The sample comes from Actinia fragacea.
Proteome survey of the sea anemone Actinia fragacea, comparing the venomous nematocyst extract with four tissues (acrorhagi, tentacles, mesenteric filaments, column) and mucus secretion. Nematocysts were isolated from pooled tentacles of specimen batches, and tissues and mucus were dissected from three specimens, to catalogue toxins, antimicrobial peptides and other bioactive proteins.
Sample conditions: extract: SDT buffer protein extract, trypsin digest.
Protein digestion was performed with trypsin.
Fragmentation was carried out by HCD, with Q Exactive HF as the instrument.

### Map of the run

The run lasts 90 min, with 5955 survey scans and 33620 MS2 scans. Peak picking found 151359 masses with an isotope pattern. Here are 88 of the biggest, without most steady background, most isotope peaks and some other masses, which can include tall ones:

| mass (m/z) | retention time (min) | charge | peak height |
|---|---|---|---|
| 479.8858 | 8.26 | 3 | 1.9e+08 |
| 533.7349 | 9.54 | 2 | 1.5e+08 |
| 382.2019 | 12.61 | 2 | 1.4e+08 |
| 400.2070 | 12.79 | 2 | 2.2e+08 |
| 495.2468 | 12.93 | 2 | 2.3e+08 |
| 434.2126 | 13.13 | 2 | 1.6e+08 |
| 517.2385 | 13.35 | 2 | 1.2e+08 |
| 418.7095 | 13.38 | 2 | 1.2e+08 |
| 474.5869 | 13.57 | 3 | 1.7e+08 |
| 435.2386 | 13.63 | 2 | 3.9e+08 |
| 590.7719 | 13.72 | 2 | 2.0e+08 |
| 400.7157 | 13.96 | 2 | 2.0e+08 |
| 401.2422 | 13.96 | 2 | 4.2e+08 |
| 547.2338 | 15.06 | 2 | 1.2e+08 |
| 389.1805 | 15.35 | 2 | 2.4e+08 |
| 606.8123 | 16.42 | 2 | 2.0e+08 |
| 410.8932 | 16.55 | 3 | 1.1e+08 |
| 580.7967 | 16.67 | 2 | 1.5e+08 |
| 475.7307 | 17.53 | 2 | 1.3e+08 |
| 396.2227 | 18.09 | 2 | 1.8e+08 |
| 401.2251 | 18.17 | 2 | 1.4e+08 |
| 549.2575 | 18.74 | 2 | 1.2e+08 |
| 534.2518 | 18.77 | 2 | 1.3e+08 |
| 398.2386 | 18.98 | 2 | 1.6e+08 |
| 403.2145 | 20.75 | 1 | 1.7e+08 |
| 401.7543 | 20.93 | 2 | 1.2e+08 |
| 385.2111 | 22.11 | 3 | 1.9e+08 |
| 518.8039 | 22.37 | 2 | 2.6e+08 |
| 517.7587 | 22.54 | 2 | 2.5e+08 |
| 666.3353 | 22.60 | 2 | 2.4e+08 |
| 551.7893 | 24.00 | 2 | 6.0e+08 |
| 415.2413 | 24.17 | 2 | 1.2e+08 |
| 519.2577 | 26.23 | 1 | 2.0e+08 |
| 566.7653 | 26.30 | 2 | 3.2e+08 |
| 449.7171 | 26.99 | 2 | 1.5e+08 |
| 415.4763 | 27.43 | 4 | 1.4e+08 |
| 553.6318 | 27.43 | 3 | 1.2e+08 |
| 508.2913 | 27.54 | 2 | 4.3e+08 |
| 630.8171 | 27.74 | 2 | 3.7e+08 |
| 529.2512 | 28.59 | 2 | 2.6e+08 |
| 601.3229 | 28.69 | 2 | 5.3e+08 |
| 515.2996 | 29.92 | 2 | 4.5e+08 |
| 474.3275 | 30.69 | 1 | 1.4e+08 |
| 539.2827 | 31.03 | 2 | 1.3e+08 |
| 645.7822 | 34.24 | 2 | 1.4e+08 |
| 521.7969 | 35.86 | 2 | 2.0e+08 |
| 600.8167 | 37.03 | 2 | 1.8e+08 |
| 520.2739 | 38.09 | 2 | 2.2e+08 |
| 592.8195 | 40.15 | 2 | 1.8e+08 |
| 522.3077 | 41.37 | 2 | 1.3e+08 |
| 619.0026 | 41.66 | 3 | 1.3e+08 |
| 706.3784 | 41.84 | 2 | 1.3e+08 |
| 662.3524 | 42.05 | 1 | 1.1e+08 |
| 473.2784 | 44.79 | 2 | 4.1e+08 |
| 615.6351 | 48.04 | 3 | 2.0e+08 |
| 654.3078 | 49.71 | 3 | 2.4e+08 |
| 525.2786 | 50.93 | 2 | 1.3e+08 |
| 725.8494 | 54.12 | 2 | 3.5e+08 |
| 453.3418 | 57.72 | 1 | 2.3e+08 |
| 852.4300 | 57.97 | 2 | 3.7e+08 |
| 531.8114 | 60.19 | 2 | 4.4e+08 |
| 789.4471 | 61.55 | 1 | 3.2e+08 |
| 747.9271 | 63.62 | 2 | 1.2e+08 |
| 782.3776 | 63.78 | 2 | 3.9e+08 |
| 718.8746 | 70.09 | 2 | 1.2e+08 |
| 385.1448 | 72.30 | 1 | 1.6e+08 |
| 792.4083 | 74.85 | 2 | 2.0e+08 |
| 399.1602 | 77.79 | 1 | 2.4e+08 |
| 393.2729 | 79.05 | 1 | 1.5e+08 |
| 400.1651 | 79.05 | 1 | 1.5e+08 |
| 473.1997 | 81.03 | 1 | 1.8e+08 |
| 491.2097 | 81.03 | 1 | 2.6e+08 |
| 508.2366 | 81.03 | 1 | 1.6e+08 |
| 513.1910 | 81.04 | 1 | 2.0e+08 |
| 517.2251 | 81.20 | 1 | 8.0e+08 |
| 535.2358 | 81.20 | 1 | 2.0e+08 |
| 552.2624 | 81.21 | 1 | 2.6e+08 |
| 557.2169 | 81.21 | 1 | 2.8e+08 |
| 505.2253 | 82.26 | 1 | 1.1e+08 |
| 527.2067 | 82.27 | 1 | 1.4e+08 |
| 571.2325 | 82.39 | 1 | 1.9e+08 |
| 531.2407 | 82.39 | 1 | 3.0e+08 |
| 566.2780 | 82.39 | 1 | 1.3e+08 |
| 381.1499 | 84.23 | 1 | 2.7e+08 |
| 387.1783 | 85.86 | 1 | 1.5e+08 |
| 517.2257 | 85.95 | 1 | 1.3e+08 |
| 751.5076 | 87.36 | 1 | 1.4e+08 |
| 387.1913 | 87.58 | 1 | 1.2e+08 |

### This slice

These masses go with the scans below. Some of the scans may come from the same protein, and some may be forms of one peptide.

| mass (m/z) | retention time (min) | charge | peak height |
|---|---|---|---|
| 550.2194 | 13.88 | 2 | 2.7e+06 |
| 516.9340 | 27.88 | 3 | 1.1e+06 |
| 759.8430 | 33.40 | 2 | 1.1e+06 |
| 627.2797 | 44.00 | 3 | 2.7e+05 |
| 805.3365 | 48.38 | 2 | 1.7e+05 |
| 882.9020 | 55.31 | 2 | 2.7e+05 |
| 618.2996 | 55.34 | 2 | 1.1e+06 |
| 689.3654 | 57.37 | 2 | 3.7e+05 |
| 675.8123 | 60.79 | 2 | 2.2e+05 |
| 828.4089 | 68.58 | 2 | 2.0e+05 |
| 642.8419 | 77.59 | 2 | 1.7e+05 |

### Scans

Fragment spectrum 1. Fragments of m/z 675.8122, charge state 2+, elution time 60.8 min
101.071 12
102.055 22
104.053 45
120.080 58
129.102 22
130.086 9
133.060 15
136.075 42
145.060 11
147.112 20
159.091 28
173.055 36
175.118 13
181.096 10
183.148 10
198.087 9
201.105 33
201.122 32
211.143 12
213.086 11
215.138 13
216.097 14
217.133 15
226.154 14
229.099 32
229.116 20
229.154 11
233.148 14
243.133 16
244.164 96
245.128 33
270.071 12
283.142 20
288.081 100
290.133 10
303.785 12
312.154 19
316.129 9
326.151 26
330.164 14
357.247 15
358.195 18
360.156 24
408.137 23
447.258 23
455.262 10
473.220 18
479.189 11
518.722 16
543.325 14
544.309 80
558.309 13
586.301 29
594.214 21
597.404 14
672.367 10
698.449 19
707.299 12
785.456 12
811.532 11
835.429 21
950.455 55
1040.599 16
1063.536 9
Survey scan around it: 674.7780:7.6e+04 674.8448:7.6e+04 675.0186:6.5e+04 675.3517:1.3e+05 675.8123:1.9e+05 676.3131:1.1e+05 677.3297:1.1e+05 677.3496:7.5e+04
What each peak is: 102.055: immonium E; 129.102: y1-H2O; 130.086: y1-NH3; 136.075: immonium Y; 145.060: a2; 147.112: y1; 159.091: immonium W; 173.055: b2; 226.154: y2-H2O; 244.164: y2; 270.071: b3-H2O; 288.081: b3; 357.247: y3; 408.137: int(DYE); 479.189: int(YEW); 543.325: y4; 594.214: int(DYEW); 672.367: y5; 835.429: y6; 950.455: y7; 1063.536: y8
Top candidate: DGDIDYEWLPK - 99%
From: Translocon-associated protein subunit alpha (LOC116305411, A0A6P8IVP0, Actinia tenebrosa)

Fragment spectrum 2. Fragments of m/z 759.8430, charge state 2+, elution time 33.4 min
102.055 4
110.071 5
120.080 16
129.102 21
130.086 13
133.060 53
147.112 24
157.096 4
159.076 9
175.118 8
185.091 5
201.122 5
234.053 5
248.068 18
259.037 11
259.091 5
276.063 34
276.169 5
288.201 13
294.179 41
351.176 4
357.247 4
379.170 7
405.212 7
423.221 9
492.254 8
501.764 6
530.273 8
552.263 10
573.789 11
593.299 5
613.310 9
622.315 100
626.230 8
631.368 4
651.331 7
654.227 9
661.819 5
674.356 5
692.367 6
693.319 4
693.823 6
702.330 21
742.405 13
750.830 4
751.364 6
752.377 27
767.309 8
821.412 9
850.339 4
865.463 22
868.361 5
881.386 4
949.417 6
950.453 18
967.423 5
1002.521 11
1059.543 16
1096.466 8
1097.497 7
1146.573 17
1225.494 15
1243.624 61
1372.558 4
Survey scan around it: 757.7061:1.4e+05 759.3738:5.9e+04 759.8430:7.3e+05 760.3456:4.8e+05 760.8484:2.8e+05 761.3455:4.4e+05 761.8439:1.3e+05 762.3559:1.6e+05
What each peak is: 102.055: immonium E; 110.071: immonium H; 120.080: immonium F; 129.102: y1-H2O; 130.086: y1-NH3; 147.112: y1; 157.096: int(PS-CO); 185.091: int(PS); 201.122: int(TV); 248.068: a2; 259.091: int(EE); 276.063: b2; 276.169: y2-H2O; 294.179: y2; 379.170: int(PSGH); 405.212: y3-H2O; 423.221: y3; 492.254: int(PSGHL); 501.764: y8++; 530.273: y9++; 552.263: y4; 573.789: y10++; 593.299: int(PSGHLT); 613.310: y11-H2O++; 622.315: y11++; 626.230: a6; 651.331: y5; 654.227: b6; 693.319: y12-H2O++; 693.823: y12-NH3++; 702.330: y12++; 752.377: y6; 767.309: b7; 850.339: b8-H2O; 865.463: y7; 868.361: b8; 949.417: b9-H2O; 967.423: b9; 1002.521: y8; 1059.543: y9; 1096.466: b10; 1146.573: y10; 1243.624: y11
Top candidate: DC[+57.0215]PSGHLTVEEFK - 99%
From: a variant or close relative of Neurocalcin homolog isoform X1 (LOC116305731, A0A6P8IWQ5, Actinia tenebrosa)

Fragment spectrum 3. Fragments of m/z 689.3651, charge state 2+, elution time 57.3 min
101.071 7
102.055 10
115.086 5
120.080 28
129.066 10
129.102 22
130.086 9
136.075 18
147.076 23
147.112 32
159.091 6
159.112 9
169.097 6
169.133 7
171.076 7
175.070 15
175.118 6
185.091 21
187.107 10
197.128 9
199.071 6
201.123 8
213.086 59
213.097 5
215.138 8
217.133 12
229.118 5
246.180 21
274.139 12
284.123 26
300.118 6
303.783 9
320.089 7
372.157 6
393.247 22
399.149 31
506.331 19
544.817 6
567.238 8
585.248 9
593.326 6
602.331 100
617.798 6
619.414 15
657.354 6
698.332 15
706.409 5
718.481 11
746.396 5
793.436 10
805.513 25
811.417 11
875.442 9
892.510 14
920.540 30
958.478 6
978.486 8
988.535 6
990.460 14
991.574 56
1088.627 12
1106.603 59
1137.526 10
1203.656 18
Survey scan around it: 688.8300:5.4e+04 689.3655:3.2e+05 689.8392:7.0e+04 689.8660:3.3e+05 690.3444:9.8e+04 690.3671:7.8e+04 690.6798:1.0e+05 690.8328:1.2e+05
What each peak is: 120.080: immonium F; 129.102: y1-H2O; 130.086: y1-NH3; 147.076: a2; 147.112: y1; 159.112: int(SV-CO); 169.097: int(SV-H2O); 175.070: b2; 185.091: int(SP); 187.107: int(SV); 213.086: int(PD); 246.180: y2; 284.123: int(PDA); 300.118: int(SPD); 393.247: y3; 399.149: int(PDAD); 506.331: y4; 585.248: int(PDADSV); 593.326: y11-H2O++; 602.331: y11++; 619.414: y5; 718.481: y6; 805.513: y7; 920.540: y8; 991.574: y9; 1106.603: y10; 1203.656: y11
Top candidate: SSPDADSVILFVK - 99%
From: Translocon-associated protein subunit alpha (LOC116305411, A0A6P8IVP0, Actinia tenebrosa)

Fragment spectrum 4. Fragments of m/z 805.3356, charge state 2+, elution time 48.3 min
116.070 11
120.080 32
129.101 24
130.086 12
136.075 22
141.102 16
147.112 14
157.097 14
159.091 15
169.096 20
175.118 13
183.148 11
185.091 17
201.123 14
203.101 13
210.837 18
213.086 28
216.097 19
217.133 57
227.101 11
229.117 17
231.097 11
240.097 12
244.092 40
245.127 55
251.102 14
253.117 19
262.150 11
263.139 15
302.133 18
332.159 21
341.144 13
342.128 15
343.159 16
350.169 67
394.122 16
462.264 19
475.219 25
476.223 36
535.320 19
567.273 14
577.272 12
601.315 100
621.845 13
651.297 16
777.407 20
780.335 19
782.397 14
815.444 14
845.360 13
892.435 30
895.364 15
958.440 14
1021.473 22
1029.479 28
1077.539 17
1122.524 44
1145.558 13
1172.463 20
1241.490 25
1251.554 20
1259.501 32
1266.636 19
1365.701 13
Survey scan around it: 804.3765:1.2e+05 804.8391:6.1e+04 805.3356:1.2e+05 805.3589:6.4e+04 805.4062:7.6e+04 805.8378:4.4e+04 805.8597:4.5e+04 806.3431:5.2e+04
What each peak is: none
Top candidate: unassigned

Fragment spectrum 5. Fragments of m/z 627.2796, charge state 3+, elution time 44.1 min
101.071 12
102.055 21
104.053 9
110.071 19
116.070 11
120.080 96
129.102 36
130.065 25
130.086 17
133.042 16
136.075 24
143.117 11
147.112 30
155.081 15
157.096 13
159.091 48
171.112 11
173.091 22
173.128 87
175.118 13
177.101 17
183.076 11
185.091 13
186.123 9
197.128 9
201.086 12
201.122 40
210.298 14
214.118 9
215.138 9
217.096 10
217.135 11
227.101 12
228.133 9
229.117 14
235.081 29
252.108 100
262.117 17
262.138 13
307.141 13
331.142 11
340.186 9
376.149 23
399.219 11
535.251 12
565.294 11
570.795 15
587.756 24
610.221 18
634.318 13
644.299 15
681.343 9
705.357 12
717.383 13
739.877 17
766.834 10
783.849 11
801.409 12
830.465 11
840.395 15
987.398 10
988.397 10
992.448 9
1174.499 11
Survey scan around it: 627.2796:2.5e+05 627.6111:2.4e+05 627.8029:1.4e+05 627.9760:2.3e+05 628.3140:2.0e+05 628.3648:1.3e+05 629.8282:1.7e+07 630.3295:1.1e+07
What each peak is: 101.071: immonium Q; 102.055: a1; 104.053: immonium M; 110.071: immonium H; 120.080: immonium F; 129.102: y1-H2O; 130.086: y1-NH3; 147.112: y1; 173.091: a2; 183.076: b2-H2O; 201.086: b2; 262.138: y2; 565.294: y5; 587.756: y10++; 644.299: y11++; 766.834: y13++; 1174.499: y10
Top candidate: EAFNMIDQNHDGFVDK - 90%
From: Myosin regulatory light chain 12B-like (LOC116293213, A0A6P8HJB2, Actinia tenebrosa)

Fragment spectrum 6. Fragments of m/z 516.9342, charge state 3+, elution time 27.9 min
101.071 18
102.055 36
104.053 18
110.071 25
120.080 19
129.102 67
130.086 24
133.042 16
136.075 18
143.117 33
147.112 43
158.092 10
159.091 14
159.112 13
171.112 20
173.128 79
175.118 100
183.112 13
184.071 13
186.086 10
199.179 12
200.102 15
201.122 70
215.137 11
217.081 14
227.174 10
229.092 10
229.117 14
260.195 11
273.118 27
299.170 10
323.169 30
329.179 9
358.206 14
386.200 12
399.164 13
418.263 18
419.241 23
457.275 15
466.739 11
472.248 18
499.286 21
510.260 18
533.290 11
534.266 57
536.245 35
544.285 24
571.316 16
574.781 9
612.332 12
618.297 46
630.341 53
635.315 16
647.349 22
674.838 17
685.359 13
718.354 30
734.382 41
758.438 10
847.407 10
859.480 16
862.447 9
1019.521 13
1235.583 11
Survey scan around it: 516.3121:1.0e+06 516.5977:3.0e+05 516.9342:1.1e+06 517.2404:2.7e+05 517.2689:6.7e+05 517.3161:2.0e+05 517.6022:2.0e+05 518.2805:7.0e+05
What each peak is: 102.055: immonium E; 129.102: y1-H2O; 130.086: y1-NH3; 133.042: immonium C(cam); 147.112: y1; 173.128: a2; 183.112: b2-H2O; 201.122: b2; 260.195: y2; 418.263: y4; 510.260: y9++; 533.290: y5; 574.781: y10++; 612.332: y6-H2O; 618.297: y11++; 630.341: y6; 674.838: y12++; 718.354: y13++; 758.438: y7; 859.480: y8; 1019.521: y9; 1235.583: y11
Top candidate: ISLSEC[+57.0215]TKPN[+0.9840]GTLK - 98%
From: alpha-mannosidase (LOC116306334, A0A6P8J3R6, Actinia tenebrosa)

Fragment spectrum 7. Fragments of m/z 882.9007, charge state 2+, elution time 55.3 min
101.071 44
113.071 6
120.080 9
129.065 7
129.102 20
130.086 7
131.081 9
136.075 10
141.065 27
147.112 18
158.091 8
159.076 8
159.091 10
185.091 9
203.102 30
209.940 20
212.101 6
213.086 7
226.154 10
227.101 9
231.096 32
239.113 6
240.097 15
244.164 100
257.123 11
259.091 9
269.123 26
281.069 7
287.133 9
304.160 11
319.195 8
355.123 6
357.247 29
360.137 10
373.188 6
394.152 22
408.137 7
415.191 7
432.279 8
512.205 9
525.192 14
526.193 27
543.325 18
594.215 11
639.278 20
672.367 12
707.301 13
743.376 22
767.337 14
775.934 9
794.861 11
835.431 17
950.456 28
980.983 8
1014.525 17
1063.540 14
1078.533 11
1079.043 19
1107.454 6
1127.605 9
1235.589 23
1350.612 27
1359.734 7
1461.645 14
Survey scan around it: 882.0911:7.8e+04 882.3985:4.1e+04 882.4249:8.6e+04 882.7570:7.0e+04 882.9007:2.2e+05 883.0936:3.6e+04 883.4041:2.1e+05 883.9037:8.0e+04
Relative to scan 1, the neutral mass is about 414.18 Da heavier. Recurring here: that scan's y1, y2, y3, y4, y5, y6, y7 and y8.
What each peak is: 101.071: immonium Q; 129.102: y1-H2O; 130.086: y1-NH3; 131.081: a2; 136.075: immonium Y; 141.065: b2-H2O; 147.112: y1; 159.076: b2; 159.091: immonium W; 226.154: y2-H2O; 244.164: y2; 257.123: int(QQ); 269.123: b3-H2O; 287.133: b3; 357.247: y3; 408.137: int(DYE); 415.191: b4; 512.205: b5-H2O; 543.325: y4; 594.215: int(DYEW); 672.367: y5; 794.861: y13-H2O++; 835.431: y6; 950.456: y7; 1063.540: y8; 1235.589: y10; 1350.612: y11; 1461.645: y12-NH3
Top candidate: GTQQDGDIDYEWLPK - 99%
From: Translocon-associated protein subunit alpha (LOC116305411, A0A6P8IVP0, Actinia tenebrosa)

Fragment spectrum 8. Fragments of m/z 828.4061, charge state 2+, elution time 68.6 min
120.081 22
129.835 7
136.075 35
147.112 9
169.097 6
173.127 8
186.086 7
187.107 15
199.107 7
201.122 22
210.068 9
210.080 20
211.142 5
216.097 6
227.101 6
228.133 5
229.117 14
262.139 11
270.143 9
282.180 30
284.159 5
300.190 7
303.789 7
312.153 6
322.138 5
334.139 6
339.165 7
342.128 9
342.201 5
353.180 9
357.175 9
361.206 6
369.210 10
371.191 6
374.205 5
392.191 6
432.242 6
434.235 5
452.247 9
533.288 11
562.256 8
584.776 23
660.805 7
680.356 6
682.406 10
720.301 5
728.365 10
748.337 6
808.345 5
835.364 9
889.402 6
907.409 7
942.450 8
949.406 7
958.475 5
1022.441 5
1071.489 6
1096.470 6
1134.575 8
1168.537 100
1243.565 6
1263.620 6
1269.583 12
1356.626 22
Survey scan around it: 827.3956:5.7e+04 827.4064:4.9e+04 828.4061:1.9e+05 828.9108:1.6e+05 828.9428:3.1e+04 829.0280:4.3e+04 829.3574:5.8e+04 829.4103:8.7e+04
What each peak is: 120.081: immonium F; 147.112: y1; 169.097: b2-H2O; 173.127: int(SL-CO); 187.107: b2; 199.107: int(TP); 201.122: int(SL); 227.101: int(PE); 262.139: y2; 282.180: b3-H2O; 300.190: b3; 342.128: int(PED); 361.206: y3; 369.210: b4-H2O; 432.242: y4; 533.288: y5; 584.776: y10++; 680.356: y6; 942.450: y8; 1071.489: y9; 1168.537: y10; 1269.583: y11; 1356.626: y12
Top candidate: VSLSTPEDFFTAVDK - 99%
From: alpha-mannosidase (LOC116306334, A0A6P8J3R6, Actinia tenebrosa)

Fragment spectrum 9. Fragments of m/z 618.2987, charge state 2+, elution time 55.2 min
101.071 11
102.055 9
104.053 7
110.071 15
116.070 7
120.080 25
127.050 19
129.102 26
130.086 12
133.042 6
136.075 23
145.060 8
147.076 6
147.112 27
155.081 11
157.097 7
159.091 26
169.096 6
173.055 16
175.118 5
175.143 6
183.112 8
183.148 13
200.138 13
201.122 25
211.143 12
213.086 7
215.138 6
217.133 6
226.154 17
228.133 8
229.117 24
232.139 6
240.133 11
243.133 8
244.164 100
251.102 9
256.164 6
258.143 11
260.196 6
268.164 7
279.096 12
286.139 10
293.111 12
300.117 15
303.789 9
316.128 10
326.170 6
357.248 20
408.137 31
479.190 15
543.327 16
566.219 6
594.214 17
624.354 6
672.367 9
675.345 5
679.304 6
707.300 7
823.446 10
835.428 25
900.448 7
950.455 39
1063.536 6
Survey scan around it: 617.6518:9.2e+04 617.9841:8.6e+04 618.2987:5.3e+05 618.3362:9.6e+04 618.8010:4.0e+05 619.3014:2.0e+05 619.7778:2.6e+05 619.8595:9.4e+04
Against scan 1, the neutral mass is about 115.03 Da lighter. Shared peaks include scan 1's y1, y2, y3, y4, y5, y6, y7 and y8. Moved by the same mass: that scan's b3 to 173.055 (b2 here).
What each peak is: 102.055: immonium E; 129.102: y1-H2O; 130.086: y1-NH3; 136.075: immonium Y; 145.060: a2; 147.112: y1; 159.091: immonium W; 173.055: b2; 226.154: y2-H2O; 244.164: y2; 258.143: a3; 286.139: b3; 357.248: y3; 408.137: int(DYE); 479.190: int(YEW); 543.327: y4; 594.214: int(DYEW); 672.367: y5; 835.428: y6; 950.455: y7; 1063.536: y8
Top candidate: GDIDYEWLPK - 99%
From: Translocon-associated protein subunit alpha (LOC116305411, A0A6P8IVP0, Actinia tenebrosa)

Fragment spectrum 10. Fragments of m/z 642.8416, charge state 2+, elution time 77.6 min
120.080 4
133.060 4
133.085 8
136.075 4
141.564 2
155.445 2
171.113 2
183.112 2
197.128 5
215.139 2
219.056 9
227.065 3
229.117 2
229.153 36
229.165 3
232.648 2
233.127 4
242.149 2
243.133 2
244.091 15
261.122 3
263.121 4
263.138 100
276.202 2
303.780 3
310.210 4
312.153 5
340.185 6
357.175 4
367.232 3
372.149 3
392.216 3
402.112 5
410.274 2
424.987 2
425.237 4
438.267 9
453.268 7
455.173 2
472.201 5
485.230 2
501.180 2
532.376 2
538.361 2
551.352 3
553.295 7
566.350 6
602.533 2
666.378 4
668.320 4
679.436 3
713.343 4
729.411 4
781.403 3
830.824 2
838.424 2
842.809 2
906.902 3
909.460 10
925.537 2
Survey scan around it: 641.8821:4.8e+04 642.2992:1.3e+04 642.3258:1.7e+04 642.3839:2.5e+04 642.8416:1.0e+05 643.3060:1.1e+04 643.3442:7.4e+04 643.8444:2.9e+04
What each peak is: 120.080: immonium F; 171.113: int(LG); 197.128: int(PV); 227.065: b2-NH3; 229.117: int(ID); 242.149: int(QI); 244.091: b2; 263.138: y2; 310.210: int(PVL); 312.153: int(DPV); 357.175: b3; 367.232: int(PVLG); 425.237: int(IDPV); 438.267: int(PVLGA); 455.173: b4-NH3; 472.201: b4; 551.352: int(PVLGAI); 668.320: b6; 781.403: b7; 838.424: b8; 909.460: b9
Top candidate: DQIDPVLGAIPF - 99%
From: Synembryn-A-like (LOC116297492, A0A6P8I1D7, Actinia tenebrosa)

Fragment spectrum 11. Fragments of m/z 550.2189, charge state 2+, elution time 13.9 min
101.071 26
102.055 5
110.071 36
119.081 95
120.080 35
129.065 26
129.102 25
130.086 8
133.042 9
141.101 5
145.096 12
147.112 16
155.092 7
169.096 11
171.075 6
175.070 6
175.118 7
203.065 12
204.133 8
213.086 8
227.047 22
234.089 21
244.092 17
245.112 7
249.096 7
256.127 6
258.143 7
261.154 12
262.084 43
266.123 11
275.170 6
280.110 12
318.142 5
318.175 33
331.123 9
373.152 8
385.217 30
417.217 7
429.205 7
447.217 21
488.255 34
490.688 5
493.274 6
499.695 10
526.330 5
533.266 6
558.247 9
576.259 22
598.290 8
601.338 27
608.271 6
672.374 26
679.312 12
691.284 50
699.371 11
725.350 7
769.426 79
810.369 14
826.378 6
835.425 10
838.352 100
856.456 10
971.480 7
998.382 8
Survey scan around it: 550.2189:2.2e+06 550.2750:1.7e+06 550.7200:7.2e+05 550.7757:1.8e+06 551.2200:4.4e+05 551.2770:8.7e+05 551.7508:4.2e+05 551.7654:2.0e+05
What each peak is: 102.055: immonium E; 120.080: immonium F; 129.102: y1-H2O; 130.086: y1-NH3; 133.042: immonium C(cam); 147.112: y1; 204.133: y2; 234.089: a2; 244.092: int(EGG); 261.154: y3; 262.084: b2; 318.175: y4; 429.205: y5-H2O; 447.217: y5; 490.688: y9-H2O++; 499.695: y9++; 558.247: y6-H2O; 576.259: y6; 691.284: y7; 838.352: y8; 998.382: y9
Top candidate: TC[+57.0215]FDEEGGGK - 99%
From: Myosin regulatory light chain 12B-like (LOC116293213, A0A6P8HJB2, Actinia tenebrosa)

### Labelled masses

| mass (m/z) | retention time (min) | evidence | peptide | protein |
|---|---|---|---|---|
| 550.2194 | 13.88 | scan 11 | TC[+57.0215]FDEEGGGK | Myosin regulatory light chain 12B-like (A0A6P8HJB2) |
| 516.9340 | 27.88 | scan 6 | ISLSEC[+57.0215]TKPN[+0.9840]GTLK | alpha-mannosidase (A0A6P8J3R6) |
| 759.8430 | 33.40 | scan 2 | DC[+57.0215]PSGHLTVEEFK | a variant or close relative of Neurocalcin homolog isoform X1 (A0A6P8IWQ5) |
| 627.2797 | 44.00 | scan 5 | EAFNMIDQNHDGFVDK | Myosin regulatory light chain 12B-like (A0A6P8HJB2) |
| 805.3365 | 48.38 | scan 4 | unknown | - |
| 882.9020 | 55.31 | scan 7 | GTQQDGDIDYEWLPK | Translocon-associated protein subunit alpha (A0A6P8IVP0) |
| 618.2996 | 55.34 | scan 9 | GDIDYEWLPK | Translocon-associated protein subunit alpha (A0A6P8IVP0) |
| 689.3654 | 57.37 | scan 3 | SSPDADSVILFVK | Translocon-associated protein subunit alpha (A0A6P8IVP0) |
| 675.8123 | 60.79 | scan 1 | DGDIDYEWLPK | Translocon-associated protein subunit alpha (A0A6P8IVP0) |
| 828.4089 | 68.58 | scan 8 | VSLSTPEDFFTAVDK | alpha-mannosidase (A0A6P8J3R6) |
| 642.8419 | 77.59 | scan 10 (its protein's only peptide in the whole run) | DQIDPVLGAIPF | Synembryn-A-like (A0A6P8I1D7) (rests on one peptide) |

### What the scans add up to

- Scans 1, 3, 7 and 9: 4 peptides of Translocon-associated protein subunit alpha (LOC116305411, A0A6P8IVP0, Actinia tenebrosa). These scans cover residues 99-111 and 267-281 of its 309 residues.
- Scans 5 and 11: 2 peptides of Myosin regulatory light chain 12B-like (LOC116293213, A0A6P8HJB2, Actinia tenebrosa). These scans cover residues 140-155 and 212-221 of its 276 residues.
- Scans 6 and 8: 2 peptides of alpha-mannosidase (LOC116306334, A0A6P8J3R6, Actinia tenebrosa). These scans cover residues 491-505 and 776-789 of its 1062 residues.